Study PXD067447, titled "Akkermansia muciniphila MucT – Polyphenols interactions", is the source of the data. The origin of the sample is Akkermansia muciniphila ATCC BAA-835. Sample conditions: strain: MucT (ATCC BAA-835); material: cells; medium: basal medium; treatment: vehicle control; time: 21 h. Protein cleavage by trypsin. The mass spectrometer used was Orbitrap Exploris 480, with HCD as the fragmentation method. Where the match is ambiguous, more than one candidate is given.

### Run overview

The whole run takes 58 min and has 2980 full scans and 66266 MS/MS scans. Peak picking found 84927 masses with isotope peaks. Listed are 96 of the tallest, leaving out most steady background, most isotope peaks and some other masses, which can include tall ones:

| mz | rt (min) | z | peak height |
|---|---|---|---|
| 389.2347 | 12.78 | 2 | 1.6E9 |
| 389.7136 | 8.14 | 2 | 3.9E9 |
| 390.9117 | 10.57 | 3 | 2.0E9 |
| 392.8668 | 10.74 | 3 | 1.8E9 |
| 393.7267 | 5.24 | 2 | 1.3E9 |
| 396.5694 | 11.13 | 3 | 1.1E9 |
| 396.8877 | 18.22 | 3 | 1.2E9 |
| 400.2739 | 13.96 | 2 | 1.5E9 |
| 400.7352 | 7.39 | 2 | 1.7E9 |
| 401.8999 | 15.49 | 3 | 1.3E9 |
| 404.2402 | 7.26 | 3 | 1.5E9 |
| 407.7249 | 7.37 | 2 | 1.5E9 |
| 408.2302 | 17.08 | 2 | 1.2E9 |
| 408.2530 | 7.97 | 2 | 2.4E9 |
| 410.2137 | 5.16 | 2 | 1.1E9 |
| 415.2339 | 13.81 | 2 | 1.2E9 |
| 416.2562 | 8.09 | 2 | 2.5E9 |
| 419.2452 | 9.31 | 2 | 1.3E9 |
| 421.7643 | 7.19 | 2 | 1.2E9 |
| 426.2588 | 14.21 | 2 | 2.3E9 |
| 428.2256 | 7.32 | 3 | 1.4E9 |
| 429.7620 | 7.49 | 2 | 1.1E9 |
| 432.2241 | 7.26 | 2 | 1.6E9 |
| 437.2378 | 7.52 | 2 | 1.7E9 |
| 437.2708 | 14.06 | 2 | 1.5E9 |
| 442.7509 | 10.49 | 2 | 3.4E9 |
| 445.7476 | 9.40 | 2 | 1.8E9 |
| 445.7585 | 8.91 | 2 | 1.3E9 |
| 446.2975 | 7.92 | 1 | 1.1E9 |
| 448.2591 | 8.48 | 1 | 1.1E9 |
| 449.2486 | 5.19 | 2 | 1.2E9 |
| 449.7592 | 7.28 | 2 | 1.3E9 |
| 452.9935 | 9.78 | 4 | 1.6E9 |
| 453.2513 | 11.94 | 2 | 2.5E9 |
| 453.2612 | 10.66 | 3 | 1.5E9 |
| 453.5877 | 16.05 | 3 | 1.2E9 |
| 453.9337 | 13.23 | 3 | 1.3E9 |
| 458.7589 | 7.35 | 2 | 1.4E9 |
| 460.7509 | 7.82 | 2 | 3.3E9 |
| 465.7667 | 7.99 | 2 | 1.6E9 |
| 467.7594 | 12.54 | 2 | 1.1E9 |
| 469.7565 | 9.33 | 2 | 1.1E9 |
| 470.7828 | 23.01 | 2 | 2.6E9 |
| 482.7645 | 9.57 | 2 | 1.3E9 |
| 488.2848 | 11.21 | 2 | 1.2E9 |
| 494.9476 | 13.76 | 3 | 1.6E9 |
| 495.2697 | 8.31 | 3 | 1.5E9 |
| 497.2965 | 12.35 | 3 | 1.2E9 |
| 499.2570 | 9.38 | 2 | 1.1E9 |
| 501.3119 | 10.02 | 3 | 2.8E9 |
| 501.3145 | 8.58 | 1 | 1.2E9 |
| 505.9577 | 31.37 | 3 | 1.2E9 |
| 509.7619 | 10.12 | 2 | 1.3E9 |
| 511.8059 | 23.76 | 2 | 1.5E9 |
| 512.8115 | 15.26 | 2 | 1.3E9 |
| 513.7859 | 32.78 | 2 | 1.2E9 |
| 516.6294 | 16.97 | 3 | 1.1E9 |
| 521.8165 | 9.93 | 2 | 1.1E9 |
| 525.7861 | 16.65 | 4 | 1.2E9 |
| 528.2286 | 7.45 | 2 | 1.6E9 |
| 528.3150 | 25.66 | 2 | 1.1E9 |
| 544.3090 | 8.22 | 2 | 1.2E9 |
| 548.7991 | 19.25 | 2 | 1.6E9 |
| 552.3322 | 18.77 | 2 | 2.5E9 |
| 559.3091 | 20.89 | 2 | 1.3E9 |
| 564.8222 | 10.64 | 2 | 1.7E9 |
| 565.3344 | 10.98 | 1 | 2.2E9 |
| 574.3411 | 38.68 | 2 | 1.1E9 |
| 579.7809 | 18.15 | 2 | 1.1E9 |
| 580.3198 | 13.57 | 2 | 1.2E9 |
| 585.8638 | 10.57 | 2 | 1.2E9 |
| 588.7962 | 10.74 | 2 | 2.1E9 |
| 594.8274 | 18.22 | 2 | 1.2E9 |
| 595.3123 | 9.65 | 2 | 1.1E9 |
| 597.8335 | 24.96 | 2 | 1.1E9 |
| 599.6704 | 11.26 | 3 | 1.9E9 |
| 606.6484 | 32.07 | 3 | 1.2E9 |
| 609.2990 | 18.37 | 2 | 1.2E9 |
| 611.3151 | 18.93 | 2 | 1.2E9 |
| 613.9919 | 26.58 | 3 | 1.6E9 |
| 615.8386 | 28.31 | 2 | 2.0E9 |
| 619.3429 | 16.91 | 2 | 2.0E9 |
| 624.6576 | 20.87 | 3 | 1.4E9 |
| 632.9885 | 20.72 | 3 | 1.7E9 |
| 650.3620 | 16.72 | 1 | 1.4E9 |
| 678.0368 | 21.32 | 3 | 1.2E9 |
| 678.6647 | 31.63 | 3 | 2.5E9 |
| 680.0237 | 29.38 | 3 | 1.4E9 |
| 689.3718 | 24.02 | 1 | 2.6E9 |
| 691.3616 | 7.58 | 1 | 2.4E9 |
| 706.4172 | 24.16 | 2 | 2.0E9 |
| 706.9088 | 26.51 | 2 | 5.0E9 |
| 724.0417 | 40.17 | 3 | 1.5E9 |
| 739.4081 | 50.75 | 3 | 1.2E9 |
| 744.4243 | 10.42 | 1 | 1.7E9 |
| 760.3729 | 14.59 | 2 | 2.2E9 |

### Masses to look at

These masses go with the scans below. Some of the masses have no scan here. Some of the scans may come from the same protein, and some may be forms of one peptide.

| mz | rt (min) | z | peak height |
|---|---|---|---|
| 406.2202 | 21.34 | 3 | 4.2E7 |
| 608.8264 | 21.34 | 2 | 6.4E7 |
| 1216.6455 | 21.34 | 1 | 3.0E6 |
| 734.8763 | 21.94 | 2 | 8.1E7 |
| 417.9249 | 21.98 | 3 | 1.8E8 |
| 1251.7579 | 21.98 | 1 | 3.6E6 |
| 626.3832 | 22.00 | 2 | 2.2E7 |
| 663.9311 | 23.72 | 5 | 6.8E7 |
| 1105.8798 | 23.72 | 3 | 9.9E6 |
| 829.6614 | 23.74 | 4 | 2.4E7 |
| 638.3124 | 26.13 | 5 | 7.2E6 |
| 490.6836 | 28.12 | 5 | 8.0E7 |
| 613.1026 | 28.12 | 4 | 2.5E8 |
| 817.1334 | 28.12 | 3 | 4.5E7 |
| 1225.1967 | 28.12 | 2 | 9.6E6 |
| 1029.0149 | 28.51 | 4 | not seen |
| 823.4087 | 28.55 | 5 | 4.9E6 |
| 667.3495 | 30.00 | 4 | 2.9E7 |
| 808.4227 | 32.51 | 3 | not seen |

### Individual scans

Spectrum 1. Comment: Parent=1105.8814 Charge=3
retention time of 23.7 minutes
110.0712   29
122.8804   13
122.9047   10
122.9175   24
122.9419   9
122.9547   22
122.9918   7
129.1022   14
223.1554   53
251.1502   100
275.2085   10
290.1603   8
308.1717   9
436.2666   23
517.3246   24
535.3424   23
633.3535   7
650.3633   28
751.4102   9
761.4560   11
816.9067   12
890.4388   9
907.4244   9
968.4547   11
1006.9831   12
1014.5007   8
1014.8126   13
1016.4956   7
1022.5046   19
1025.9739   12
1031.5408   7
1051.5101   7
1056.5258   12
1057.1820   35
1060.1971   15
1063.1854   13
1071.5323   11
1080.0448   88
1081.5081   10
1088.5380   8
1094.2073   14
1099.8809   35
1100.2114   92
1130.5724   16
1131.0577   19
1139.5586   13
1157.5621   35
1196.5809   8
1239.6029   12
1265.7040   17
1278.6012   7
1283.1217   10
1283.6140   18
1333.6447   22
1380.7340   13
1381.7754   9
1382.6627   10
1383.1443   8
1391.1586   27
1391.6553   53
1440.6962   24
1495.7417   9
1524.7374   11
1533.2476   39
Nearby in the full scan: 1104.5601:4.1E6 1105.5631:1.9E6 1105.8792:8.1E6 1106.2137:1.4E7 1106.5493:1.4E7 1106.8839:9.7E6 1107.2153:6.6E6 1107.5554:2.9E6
Putative peptide: HLGKVDTSSMTPPANFHDDYANRPEFLKK
Confidence: near certain
Source protein: Sulfatase (Amuc_1074, B2UR15)
Fragment assignments: 251.1502 = b2; 1100.2114 = precursor-NH3^3; 1080.0448 = y18^2; 223.1554 = a2; 1391.6553 = b25^2+i; 1533.2476 = y27^2; 1157.5621 = b11; 1099.8809 = precursor-H2O^3; 110.0712 = imm H; 650.3633 = b6; 1391.1586 = b25^2; 517.3246 = b5-H2O; 1440.6962 = y25^2; 535.3424 = b5; 436.2666 = b4; 1333.6447 = y23^2; 1022.5046 = y17-H2O^2; 1283.6140 = y22^2+i; 1265.7040 = y10; 1130.5724 = y19^2; 1060.1971 = y28^3; 129.1022 = y1-H2O; 1139.5586 = b11-H2O; 1380.7340 = y11; 1025.9739 = b19^2; 1239.6029 = y21^2; 1056.5258 = b10; 816.9067 = y13^2; 1071.5323 = y18-NH3^2; 1524.7374 = y27-NH3^2; 761.4560 = y6; 968.4547 = b18^2; 1283.1217 = y22^2; 275.2085 = y2; 1382.6627 = y24-NH3^2; 890.4388 = y14^2; 308.1717 = b3; 1495.7417 = y12; 751.4102 = b7; 290.1603 = b3-H2O; 633.3535 = y10^2

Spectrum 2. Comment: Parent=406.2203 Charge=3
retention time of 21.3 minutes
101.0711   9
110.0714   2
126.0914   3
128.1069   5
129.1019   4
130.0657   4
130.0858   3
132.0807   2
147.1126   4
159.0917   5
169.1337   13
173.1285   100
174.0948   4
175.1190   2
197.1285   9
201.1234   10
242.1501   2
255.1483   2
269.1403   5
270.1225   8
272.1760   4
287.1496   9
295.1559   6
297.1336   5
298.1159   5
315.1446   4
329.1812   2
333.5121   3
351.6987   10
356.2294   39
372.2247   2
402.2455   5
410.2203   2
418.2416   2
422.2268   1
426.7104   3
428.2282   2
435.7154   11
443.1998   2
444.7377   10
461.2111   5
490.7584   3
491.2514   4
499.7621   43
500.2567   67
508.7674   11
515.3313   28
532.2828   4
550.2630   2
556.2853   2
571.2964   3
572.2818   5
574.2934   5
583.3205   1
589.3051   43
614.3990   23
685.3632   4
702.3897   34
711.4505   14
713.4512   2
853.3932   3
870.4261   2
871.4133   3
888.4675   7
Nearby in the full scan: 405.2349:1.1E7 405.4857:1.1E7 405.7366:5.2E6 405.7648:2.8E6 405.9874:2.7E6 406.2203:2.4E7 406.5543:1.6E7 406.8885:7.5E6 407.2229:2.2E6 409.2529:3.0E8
Putative peptide: SIQWLGNRDK
Confidence: near certain
Source protein: Sulfatase (Amuc_1074, B2UR15)
Fragment assignments: 173.1285 = a2; 500.2567 = y8-NH3^2; 499.7621 = y8-H2O^2; 589.3051 = y5; 702.3897 = y6; 508.7674 = y8^2; 444.7377 = y7^2; 351.6987 = y6^2; 201.1234 = b2; 287.1496 = internal QW-CO; 101.0711 = imm Q; 888.4675 = y7; 295.1559 = y5^2; 572.2818 = y5-NH3; 159.0917 = imm W; 147.1126 = y1; 532.2828 = y4; 129.1019 = y1-H2O; 685.3632 = b6; 315.1446 = internal QW; 571.2964 = y5-H2O; 130.0858 = y1-NH3; 242.1501 = internal IQ; 428.2282 = internal IQW; 443.1998 = internal GNRD; 329.1812 = b3; 418.2416 = y3

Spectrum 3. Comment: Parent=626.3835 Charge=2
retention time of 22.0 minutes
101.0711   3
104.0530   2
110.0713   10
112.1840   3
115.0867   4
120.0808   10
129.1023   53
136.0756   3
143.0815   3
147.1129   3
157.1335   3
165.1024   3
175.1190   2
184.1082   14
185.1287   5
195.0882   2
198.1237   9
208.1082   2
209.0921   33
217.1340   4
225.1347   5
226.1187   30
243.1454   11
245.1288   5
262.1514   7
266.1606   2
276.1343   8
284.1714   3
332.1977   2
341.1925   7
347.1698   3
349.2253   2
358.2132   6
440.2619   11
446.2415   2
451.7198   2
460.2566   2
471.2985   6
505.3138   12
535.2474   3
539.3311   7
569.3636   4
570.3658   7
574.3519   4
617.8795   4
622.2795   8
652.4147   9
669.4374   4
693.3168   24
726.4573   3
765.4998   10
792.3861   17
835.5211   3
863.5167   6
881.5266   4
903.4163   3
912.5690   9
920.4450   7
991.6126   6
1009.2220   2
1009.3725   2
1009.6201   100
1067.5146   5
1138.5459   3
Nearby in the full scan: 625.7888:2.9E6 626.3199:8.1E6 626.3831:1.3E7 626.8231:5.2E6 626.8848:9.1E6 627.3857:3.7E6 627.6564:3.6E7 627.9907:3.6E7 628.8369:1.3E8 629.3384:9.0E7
Putative peptide: NKPFLLVVGHK
Confidence: near certain
Source protein: Sulfatase (Amuc_1074, B2UR15)
Fragment assignments: 1009.6201 = y9; 129.1023 = y1-H2O; 226.1187 = b2-NH3; 505.3138 = y9^2; 243.1454 = b2; 440.2619 = y4; 765.4998 = y7; 110.0713 = imm H; 120.0808 = imm F; 652.4147 = y6; 912.5690 = y8; 570.3658 = internal PFLLV; 341.1925 = y3; 539.3311 = y5; 358.2132 = internal PFL; 471.2985 = internal PFLL; 245.1288 = internal PF; 225.1347 = b2-H2O; 669.4374 = internal PFLLVV; 217.1340 = internal PF-CO; 569.3636 = y10^2; 284.1714 = y2; 147.1129 = y1; 266.1606 = y2-H2O; 195.0882 = internal GH
Probably co-isolated: IAFQVASGTDSR (2+), giving 175.1190 = y1; 185.1287 = b2; 262.1514 = y2; 332.1977 = b3; 460.2566 = b4; 535.2474 = y5; 622.2795 = y6; 693.3168 = y7; 792.3861 = y8; 920.4450 = y9; 1067.5146 = y10; 1138.5459 = y11

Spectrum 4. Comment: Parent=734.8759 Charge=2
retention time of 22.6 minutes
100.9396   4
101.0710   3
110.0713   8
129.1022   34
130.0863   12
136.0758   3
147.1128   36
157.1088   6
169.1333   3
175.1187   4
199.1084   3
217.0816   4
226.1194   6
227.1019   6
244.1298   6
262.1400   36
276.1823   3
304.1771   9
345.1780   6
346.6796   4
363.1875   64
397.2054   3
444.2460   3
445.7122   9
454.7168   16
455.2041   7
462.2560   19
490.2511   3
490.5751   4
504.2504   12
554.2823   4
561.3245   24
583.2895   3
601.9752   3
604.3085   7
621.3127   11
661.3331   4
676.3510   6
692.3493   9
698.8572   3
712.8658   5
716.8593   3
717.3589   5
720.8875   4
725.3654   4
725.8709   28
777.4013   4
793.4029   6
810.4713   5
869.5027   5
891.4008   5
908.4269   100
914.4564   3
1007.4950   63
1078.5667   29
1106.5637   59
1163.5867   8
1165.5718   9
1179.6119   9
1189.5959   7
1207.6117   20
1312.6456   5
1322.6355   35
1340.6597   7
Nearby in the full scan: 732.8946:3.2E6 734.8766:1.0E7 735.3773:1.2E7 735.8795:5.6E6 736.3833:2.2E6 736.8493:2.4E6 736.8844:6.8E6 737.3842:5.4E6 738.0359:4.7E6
Putative peptide: RFPGYATDVVTDK
Confidence: near certain
Source protein: Sulfatase (Amuc_1074, B2UR15)
Fragment assignments: 908.4269 = b8; 363.1875 = y3; 1007.4950 = b9; 1106.5637 = b10; 262.1400 = y2; 147.1128 = y1; 1322.6355 = b12; 129.1022 = y1-H2O; 1078.5667 = a10; 725.8709 = precursor-H2O^2; 561.3245 = y5; 1207.6117 = b11; 462.2560 = y4; 454.7168 = b8^2; 130.0863 = y1-NH3; 504.2504 = b9^2; 621.3127 = b5; 1165.5718 = y11; 692.3493 = b6; 445.7122 = b8-H2O^2; 304.1771 = b2; 1179.6119 = a11; 604.3085 = b11^2; 1189.5959 = b11-H2O; 345.1780 = y3-H2O; 793.4029 = b7; 244.1298 = y2-H2O; 676.3510 = y6; 891.4008 = b8-NH3; 1312.6456 = y12; 217.0816 = internal TD; 777.4013 = y7; 346.6796 = b6^2; 444.2460 = y4-H2O; 136.0758 = imm Y; 276.1823 = a2; 397.2054 = b7^2; 583.2895 = y11^2

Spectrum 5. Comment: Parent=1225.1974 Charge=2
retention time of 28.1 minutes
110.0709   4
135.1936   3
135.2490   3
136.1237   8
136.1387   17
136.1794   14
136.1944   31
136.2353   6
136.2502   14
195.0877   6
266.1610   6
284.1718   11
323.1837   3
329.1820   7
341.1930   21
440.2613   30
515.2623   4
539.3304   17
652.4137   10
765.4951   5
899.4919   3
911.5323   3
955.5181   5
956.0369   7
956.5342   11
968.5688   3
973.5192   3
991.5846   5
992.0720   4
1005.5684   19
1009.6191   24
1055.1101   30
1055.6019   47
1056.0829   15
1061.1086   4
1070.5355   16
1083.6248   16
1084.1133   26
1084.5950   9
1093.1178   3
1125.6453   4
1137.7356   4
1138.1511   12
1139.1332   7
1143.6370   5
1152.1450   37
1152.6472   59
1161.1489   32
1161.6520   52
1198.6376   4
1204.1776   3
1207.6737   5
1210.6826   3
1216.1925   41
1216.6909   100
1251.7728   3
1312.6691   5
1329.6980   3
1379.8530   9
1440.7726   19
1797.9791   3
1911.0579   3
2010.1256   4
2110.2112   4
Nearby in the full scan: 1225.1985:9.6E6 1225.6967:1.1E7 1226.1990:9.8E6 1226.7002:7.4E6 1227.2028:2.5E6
Against scan 3, the neutral mass is about 1197.63 Da heavier. Recurring here: scan 3's y2, y3, y4, y5, y6, y7 and y9. Shifted by that mass: scan 3's b2 to 1440.7726 (b12 here).
Putative peptide: SIQWLGNRDKNKPFLLVVGHK
Confidence: near certain
Source protein: Sulfatase (Amuc_1074, B2UR15)
Fragment assignments: 1216.6909 = precursor-NH3^2; 1152.6472 = b20^2+i; 1216.1925 = precursor-H2O^2; 1152.1450 = b20^2; 440.2613 = y4; 1055.1101 = b18^2; 1009.6191 = y9; 341.1930 = y3; 1005.5684 = b17^2; 1440.7726 = b12; 539.3304 = y5; 1070.5355 = b9; 1083.6248 = b19^2; 284.1718 = y2; 956.5342 = b16^2+i; 652.4137 = y6; 1379.8530 = y12; 329.1820 = b3; 956.0369 = b16^2; 195.0877 = internal GH; 266.1610 = y2-H2O; 1143.6370 = b20-NH3^2; 1312.6691 = b11; 955.5181 = b8; 765.4951 = y7; 515.2623 = b4; 1198.6376 = b10; 110.0709 = imm H; 2010.1256 = b17; 1061.1086 = y18^2; 323.1837 = y3-H2O; 1797.9791 = b15; 899.4919 = b15^2; 911.5323 = y16^2; 1911.0579 = b16

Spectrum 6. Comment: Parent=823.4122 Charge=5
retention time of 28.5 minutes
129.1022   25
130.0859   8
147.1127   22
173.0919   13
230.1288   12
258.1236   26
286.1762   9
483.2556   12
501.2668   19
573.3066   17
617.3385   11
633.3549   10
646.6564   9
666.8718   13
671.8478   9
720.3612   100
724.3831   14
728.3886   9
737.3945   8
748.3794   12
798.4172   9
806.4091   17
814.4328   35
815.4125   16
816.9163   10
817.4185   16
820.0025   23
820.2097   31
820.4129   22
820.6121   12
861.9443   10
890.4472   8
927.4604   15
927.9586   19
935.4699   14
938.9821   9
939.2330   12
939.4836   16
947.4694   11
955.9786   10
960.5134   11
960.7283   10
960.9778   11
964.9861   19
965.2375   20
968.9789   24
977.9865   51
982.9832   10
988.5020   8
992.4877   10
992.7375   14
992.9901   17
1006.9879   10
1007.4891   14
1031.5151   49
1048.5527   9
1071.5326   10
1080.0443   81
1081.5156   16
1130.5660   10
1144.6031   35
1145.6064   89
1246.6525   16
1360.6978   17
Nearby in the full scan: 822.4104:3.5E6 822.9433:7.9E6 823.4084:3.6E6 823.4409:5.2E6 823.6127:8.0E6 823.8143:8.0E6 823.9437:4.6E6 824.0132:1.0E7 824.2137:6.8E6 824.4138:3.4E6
Against scan 1, the neutral mass is about 797.40 Da heavier. Shared peaks include scan 1's y10^2, y13^2, y14^2, y18^2 and y19^2. Shifted by that mass: scan 1's b2 to 1048.5527 (b9 here).
Putative peptide: AWCPALRHLGKVDTSSMTPPANFHDDYANRPEFLKK
Confidence: near certain
Source protein: Sulfatase (Amuc_1074, B2UR15)
Fragment assignments: 720.3612 = y18^3; 1080.0443 = y18^2; 977.9865 = b18^2; 1031.5151 = y17^2; 820.2097 = precursor-NH3^5+i; 258.1236 = b2; 129.1022 = y1-H2O; 968.9789 = b18-H2O^2; 820.0025 = precursor-NH3^5; 820.4129 = precursor-NH3^5+2i; 147.1127 = y1; 927.9586 = b17^2+i; 817.4185 = y13^2+i; 927.4604 = b17^2; 724.3831 = b13^2; 935.4699 = b8; 666.8718 = b12^2; 820.6121 = precursor-NH3^5+3i; 230.1288 = a2; 748.3794 = y12^2; 483.2556 = b13^3; 617.3385 = b11^2; 947.4694 = y15^2; 633.3549 = y10^2; 1130.5660 = y19^2; 1071.5326 = y18-NH3^2; 816.9163 = y13^2; 982.9832 = y16^2; 861.9443 = b16^2; 1048.5527 = b9; 798.4172 = b7; 130.0859 = y1-NH3; 890.4472 = y14^2
Probably co-isolated: TAINTPIQGTAADMIK (2+), giving 173.0919 = b2; 286.1762 = b3; 501.2668 = b5; 806.4091 = y8; 1144.6031 = y11

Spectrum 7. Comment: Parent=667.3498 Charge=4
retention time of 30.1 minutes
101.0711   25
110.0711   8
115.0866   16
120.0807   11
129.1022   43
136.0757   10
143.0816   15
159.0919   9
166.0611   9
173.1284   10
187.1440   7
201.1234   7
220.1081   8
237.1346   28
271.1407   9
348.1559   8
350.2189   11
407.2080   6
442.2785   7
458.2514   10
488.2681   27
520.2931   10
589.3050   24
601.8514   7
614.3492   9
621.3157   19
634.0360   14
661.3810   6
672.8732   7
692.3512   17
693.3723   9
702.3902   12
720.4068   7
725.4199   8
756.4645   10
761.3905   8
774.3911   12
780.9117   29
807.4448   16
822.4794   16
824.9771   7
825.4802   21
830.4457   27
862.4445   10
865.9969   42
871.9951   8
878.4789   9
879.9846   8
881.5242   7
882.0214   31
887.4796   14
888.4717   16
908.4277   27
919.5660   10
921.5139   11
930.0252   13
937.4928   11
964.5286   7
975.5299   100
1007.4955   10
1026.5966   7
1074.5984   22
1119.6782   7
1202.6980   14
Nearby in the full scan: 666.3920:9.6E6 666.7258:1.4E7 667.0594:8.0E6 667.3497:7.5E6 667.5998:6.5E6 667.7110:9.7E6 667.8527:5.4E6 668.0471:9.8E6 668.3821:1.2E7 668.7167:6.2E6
Against scan 4, the neutral mass is about 1197.63 Da heavier. Recurring here: that scan's b5, b6, b8 and b9.
Putative peptide: RFPGYATDVVTDKSIQWLGNRDK
Confidence: near certain
Source protein: Sulfatase (Amuc_1074, B2UR15)
Fragment assignments: 129.1022 = y1-H2O; 780.9117 = y13^2; 908.4277 = b8; 830.4457 = y14^2; 101.0711 = imm Q; 589.3050 = y5; 621.3157 = b5; 692.3512 = b6; 888.4717 = y7; 702.3902 = y6; 120.0807 = imm F; 937.4928 = y16^2; 136.0757 = imm Y; 1007.4955 = b9; 458.2514 = b4; 159.0919 = imm W; 879.9846 = y15^2; 672.8732 = y11^2
Probably co-isolated: AAQSGTIAVKVPASSLLMTR (3+), giving 143.0816 = b2; 271.1407 = b3; 407.2080 = y3; 520.2931 = y4; 720.4068 = y6; 807.4448 = y7; 878.4789 = y8; 975.5299 = y9; 1026.5966 = b11; 1074.5984 = y10; 1202.6980 = y11

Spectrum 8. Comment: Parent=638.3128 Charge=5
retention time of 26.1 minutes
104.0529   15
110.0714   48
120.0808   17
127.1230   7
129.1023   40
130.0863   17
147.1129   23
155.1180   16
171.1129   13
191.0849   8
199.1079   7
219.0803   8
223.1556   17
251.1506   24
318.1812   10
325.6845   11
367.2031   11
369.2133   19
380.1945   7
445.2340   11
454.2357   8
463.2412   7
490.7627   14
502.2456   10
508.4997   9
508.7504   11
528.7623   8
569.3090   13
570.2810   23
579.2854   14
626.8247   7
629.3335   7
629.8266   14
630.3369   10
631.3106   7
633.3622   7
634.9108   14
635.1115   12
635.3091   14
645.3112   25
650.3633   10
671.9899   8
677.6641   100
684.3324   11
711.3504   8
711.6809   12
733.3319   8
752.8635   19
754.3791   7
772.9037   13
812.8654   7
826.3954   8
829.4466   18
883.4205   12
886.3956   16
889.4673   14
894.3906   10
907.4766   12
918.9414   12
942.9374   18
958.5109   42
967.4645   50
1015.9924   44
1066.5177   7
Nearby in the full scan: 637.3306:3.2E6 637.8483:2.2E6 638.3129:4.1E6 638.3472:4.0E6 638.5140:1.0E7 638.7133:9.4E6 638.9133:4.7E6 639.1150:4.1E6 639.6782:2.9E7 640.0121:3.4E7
Against scan 1, the neutral mass is about 128.09 Da lighter. Shared peaks include scan 1's b2 and b6. Moved by the same mass, divided by the ion's charge: scan 1's y2 to 147.1129 (y1 here), y6 to 633.3622 (y5 here), y10^2 to 569.3090 (y9^2 here), y13^2 to 752.8635 (y12^2 here), y14^2 to 826.3954 (y13^2 here).
Putative peptide: HLGKVDTSSMTPPANFHDDYANRPEFLK
Confidence: near certain
Source protein: Sulfatase (Amuc_1074, B2UR15)
Fragment assignments: 677.6641 = y17^3; 967.4645 = y16^2; 110.0714 = imm H; 1015.9924 = y17^2; 129.1023 = y1-H2O; 645.3112 = y16^3; 251.1506 = b2; 147.1129 = y1; 570.2810 = b11-H2O^2; 752.8635 = y12^2; 120.0808 = imm F; 130.0863 = y1-NH3; 223.1556 = a2; 104.0529 = imm M; 634.9108 = precursor-NH3^5; 635.3091 = precursor-NH3^5+2i; 579.2854 = b11^2; 569.3090 = y9^2; 171.1129 = internal LG; 635.1115 = precursor-NH3^5+i; 918.9414 = y15^2; 711.6809 = y18^3+i; 883.4205 = y14^2; 684.3324 = y11^2; 367.2031 = b7-H2O^2; 325.6845 = b6^2; 650.3633 = b6; 502.2456 = y12^3; 454.2357 = b9-H2O^2; 711.3504 = y18^3; 826.3954 = y13^2; 528.7623 = b10^2; 191.0849 = internal SM-CO; 219.0803 = internal SM; 633.3622 = y5; 380.1945 = internal PPAN; 1066.5177 = y18^2; 463.2412 = b9^2; 626.8247 = y10^2; 199.1079 = internal TP

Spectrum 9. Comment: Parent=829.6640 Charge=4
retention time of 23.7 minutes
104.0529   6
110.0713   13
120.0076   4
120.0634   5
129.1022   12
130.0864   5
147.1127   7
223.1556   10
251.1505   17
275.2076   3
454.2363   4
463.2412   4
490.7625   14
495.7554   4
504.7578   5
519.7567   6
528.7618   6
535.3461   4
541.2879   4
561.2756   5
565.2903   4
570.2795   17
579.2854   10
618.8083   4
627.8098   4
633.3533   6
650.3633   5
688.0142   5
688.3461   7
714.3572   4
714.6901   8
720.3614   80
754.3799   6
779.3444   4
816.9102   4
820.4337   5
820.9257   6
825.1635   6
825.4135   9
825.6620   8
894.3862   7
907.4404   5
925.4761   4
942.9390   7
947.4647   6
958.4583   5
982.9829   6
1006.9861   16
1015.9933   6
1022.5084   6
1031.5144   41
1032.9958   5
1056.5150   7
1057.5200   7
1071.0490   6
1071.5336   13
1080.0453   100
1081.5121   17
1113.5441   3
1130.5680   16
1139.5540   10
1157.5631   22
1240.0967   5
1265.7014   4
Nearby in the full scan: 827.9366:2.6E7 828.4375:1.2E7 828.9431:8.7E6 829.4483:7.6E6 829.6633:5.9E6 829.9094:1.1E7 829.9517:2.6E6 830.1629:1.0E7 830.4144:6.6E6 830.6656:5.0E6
Same neutral mass as scan 1, in a different charge state and at about the same time. Shared peaks include that scan's b10, b11, y2, y10, y10^2, y13^2, y18^2 and y19^2.
Putative peptide: HLGKVDTSSMTPPANFHDDYANRPEFLKK
Confidence: very likely
Source protein: Sulfatase (Amuc_1074, B2UR15)
Fragment assignments: 1080.0453 = y18^2; 720.3614 = y18^3; 1031.5144 = y17^2; 1157.5631 = b11; 570.2795 = b11-H2O^2; 251.1505 = b2; 1130.5680 = y19^2; 110.0713 = imm H; 1071.5336 = y18-NH3^2; 129.1022 = y1-H2O; 1139.5540 = b11-H2O; 579.2854 = b11^2; 223.1556 = a2; 825.4135 = precursor-NH3^4; 825.6620 = precursor-NH3^4+i; 688.3461 = y17^3+i; 1057.5200 = b10+i; 147.1127 = y1; 1056.5150 = b10; 519.7567 = b10-H2O^2; 633.3533 = y10^2; 104.0529 = imm M; 825.1635 = precursor-H2O^4; 1022.5084 = y27^3; 982.9829 = y16^2; 528.7618 = b10^2; 947.4647 = y15^2; 820.4337 = b8-H2O; 650.3633 = b6; 688.0142 = y17^3; 130.0864 = y1-NH3; 454.2363 = b9-H2O^2; 816.9102 = y13^2; 627.8098 = b12^2; 618.8083 = b12-H2O^2; 1265.7014 = y10; 463.2412 = b9^2; 925.4761 = b9; 275.2076 = y2

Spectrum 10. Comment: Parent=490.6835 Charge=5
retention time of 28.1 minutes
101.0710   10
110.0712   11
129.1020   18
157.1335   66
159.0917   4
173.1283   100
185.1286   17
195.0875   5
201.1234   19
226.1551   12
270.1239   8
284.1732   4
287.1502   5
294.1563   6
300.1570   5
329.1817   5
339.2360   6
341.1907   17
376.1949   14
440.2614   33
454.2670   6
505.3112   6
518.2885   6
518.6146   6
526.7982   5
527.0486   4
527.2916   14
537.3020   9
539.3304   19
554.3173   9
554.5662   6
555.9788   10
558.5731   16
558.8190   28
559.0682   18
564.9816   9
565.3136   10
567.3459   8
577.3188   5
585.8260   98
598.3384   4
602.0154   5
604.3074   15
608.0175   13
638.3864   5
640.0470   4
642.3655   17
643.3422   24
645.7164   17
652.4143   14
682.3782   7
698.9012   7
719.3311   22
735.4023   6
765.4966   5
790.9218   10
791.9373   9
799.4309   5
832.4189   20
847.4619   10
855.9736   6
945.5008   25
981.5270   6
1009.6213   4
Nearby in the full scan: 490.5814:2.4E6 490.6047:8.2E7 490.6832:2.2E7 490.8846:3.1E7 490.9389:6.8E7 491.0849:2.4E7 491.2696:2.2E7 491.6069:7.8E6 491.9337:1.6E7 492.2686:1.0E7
The same neutral mass as scan 5, in a different charge state and at about the same time. The peaks in common include that scan's b3, y2, y3, y4, y5, y6, y7 and y9.
Putative peptide: SIQWLGNRDKNKPFLLVVGHK
Confidence: near certain
Source protein: Sulfatase (Amuc_1074, B2UR15)
Fragment assignments: 173.1283 = a2; 440.2614 = y4; 539.3304 = y5; 201.1234 = b2; 129.1020 = y1-H2O; 341.1907 = y3; 645.7164 = y17^3; 652.4143 = y6; 608.0175 = y16^3; 110.0712 = imm H; 101.0710 = imm Q; 505.3112 = y9^2; 294.1563 = internal VGH; 765.4966 = y7; 329.1817 = b3; 284.1732 = y2; 1009.6213 = y9; 159.0917 = imm W
Probably co-isolated: AIDPKLIDDLNSR (3+), giving 185.1286 = b2; 300.1570 = b3; 376.1949 = y3; 604.3074 = y5; 638.3864 = b6; 719.3311 = y6; 832.4189 = y7; 945.5008 = y8; 981.5270 = b9

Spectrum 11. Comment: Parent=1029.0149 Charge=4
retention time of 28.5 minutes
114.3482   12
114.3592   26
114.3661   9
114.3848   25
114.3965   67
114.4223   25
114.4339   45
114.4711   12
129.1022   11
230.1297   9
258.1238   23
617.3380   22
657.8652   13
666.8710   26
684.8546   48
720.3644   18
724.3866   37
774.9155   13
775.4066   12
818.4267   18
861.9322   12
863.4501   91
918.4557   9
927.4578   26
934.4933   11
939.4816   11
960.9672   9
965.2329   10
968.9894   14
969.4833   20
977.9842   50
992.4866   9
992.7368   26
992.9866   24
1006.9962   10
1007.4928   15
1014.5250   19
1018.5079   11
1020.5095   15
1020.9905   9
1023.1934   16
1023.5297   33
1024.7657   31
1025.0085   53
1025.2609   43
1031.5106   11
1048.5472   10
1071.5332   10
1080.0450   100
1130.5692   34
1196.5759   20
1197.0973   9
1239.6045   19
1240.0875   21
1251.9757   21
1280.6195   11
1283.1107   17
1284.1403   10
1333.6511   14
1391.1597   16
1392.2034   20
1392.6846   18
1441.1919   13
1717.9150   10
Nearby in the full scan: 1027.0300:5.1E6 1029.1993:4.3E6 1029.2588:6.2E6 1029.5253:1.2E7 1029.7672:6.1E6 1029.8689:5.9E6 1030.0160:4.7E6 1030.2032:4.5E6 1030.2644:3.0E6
The same neutral mass as scan 6, in a different charge state and at about the same time. Recurring here: scan 6's b13^2, b16^2, b17^2, b18^2, y17^2, y18^2, y18^3 and y19^2.
Putative peptide: AWCPALRHLGKVDTSSMTPPANFHDDYANRPEFLKK
Confidence: very likely
Source protein: Sulfatase (Amuc_1074, B2UR15)
Fragment assignments: 1080.0450 = y18^2; 1025.0085 = precursor-NH3^4+i; 977.9842 = b18^2; 1025.2609 = precursor-NH3^4+2i; 724.3866 = b13^2; 1130.5692 = y19^2; 1024.7657 = precursor-NH3^4; 927.4578 = b17^2; 666.8710 = b12^2; 258.1238 = b2; 617.3380 = b11^2; 969.4833 = b18-NH3^2; 1239.6045 = y21^2; 818.4267 = b15^2; 720.3644 = y18^3; 1283.1107 = y22^2; 1391.1597 = y24^2; 1333.6511 = y23^2; 968.9894 = b18-H2O^2; 774.9155 = b14^2; 657.8652 = b12-H2O^2; 861.9322 = b16^2; 1031.5106 = y17^2; 129.1022 = y1-H2O; 1048.5472 = b9; 1071.5332 = y18-NH3^2; 918.4557 = b8-NH3; 230.1297 = a2

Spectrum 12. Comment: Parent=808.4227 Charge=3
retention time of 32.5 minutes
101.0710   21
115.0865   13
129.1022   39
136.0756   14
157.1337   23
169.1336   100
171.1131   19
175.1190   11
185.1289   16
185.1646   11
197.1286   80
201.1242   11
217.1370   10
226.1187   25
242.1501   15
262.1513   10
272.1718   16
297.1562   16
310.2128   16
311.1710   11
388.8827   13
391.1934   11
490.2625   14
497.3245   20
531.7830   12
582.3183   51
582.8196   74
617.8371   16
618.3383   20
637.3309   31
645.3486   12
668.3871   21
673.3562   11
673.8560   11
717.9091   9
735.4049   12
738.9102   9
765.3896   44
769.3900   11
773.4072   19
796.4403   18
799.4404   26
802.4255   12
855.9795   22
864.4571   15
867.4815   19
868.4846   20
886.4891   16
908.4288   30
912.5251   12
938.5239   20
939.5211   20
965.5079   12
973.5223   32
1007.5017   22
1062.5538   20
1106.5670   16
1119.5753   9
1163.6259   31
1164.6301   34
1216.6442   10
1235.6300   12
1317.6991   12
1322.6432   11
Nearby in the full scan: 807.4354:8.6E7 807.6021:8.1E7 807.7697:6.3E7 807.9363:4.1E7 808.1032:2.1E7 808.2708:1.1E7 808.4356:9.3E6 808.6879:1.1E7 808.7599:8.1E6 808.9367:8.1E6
Compared with scan 7, this peptide measures about 243.12 Da lighter. The peaks in common include scan 7's b8 and b9. Moved by the same mass: scan 7's y7 to 645.3486 (y5 here).
Putative peptide: RFPGYATDVVTDKSIQWLGNR
Confidence: near certain
Source protein: Sulfatase (Amuc_1074, B2UR15)
Fragment assignments: 973.5223 = y8; 908.4288 = b8; 1007.5017 = b9; 101.0710 = imm Q; 773.4072 = y6; 886.4891 = y7; 1106.5670 = b10; 136.0756 = imm Y; 645.3486 = y5; 1317.6991 = y11; 802.4255 = precursor-H2O^3; 175.1190 = y1; 1322.6432 = b12; 769.3900 = b14^2; 1216.6442 = y10
Probably co-isolated: VAAPTIKNGRPTDIYILSSNGPTVQFVESR (4+), giving 171.1131 = b2; 242.1501 = b3; 262.1513 = y2; 391.1934 = y3; 490.2625 = y4; 637.3309 = y5; 765.3896 = y6; 864.4571 = y7; 965.5079 = y8; 1062.5538 = y9; 1119.5753 = y10

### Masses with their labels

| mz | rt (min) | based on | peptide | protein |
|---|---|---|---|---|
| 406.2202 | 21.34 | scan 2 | SIQWLGNRDK | Sulfatase (B2UR15) |
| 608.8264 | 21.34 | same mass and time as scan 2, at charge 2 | SIQWLGNRDK | Sulfatase (B2UR15) |
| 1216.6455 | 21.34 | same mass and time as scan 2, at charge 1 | SIQWLGNRDK | Sulfatase (B2UR15) |
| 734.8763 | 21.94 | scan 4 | RFPGYATDVVTDK | Sulfatase (B2UR15) |
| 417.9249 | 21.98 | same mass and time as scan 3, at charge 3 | NKPFLLVVGHK | Sulfatase (B2UR15) |
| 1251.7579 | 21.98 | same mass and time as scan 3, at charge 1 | NKPFLLVVGHK | Sulfatase (B2UR15) |
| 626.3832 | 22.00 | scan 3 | NKPFLLVVGHK | Sulfatase (B2UR15) |
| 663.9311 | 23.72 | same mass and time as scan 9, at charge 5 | HLGKVDTSSMTPPANFHDDYANRPEFLKK | Sulfatase (B2UR15) |
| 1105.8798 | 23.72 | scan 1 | HLGKVDTSSMTPPANFHDDYANRPEFLKK | Sulfatase (B2UR15) |
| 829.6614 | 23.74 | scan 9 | HLGKVDTSSMTPPANFHDDYANRPEFLKK | Sulfatase (B2UR15) |
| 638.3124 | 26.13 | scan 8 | HLGKVDTSSMTPPANFHDDYANRPEFLK | Sulfatase (B2UR15) |
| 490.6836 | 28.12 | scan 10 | SIQWLGNRDKNKPFLLVVGHK | Sulfatase (B2UR15) |
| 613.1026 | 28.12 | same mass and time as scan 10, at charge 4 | SIQWLGNRDKNKPFLLVVGHK | Sulfatase (B2UR15) |
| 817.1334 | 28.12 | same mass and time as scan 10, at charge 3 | SIQWLGNRDKNKPFLLVVGHK | Sulfatase (B2UR15) |
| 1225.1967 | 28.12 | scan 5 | SIQWLGNRDKNKPFLLVVGHK | Sulfatase (B2UR15) |
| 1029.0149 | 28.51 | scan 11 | AWCPALRHLGKVDTSSMTPPANFHDDYANRPEFLKK | Sulfatase (B2UR15) |
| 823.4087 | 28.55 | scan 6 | AWCPALRHLGKVDTSSMTPPANFHDDYANRPEFLKK | Sulfatase (B2UR15) |
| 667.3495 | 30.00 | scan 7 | RFPGYATDVVTDKSIQWLGNRDK | Sulfatase (B2UR15) |
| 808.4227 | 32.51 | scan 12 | RFPGYATDVVTDKSIQWLGNR | Sulfatase (B2UR15) |

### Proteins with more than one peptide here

- Scans 1, 2, 3, 4, 5, 6, 7, 8, 9, 10, 11 and 12: 9 peptides of Sulfatase (Amuc_1074, B2UR15). These scans cover residues 170-203 and 208-243 of its 552 residues.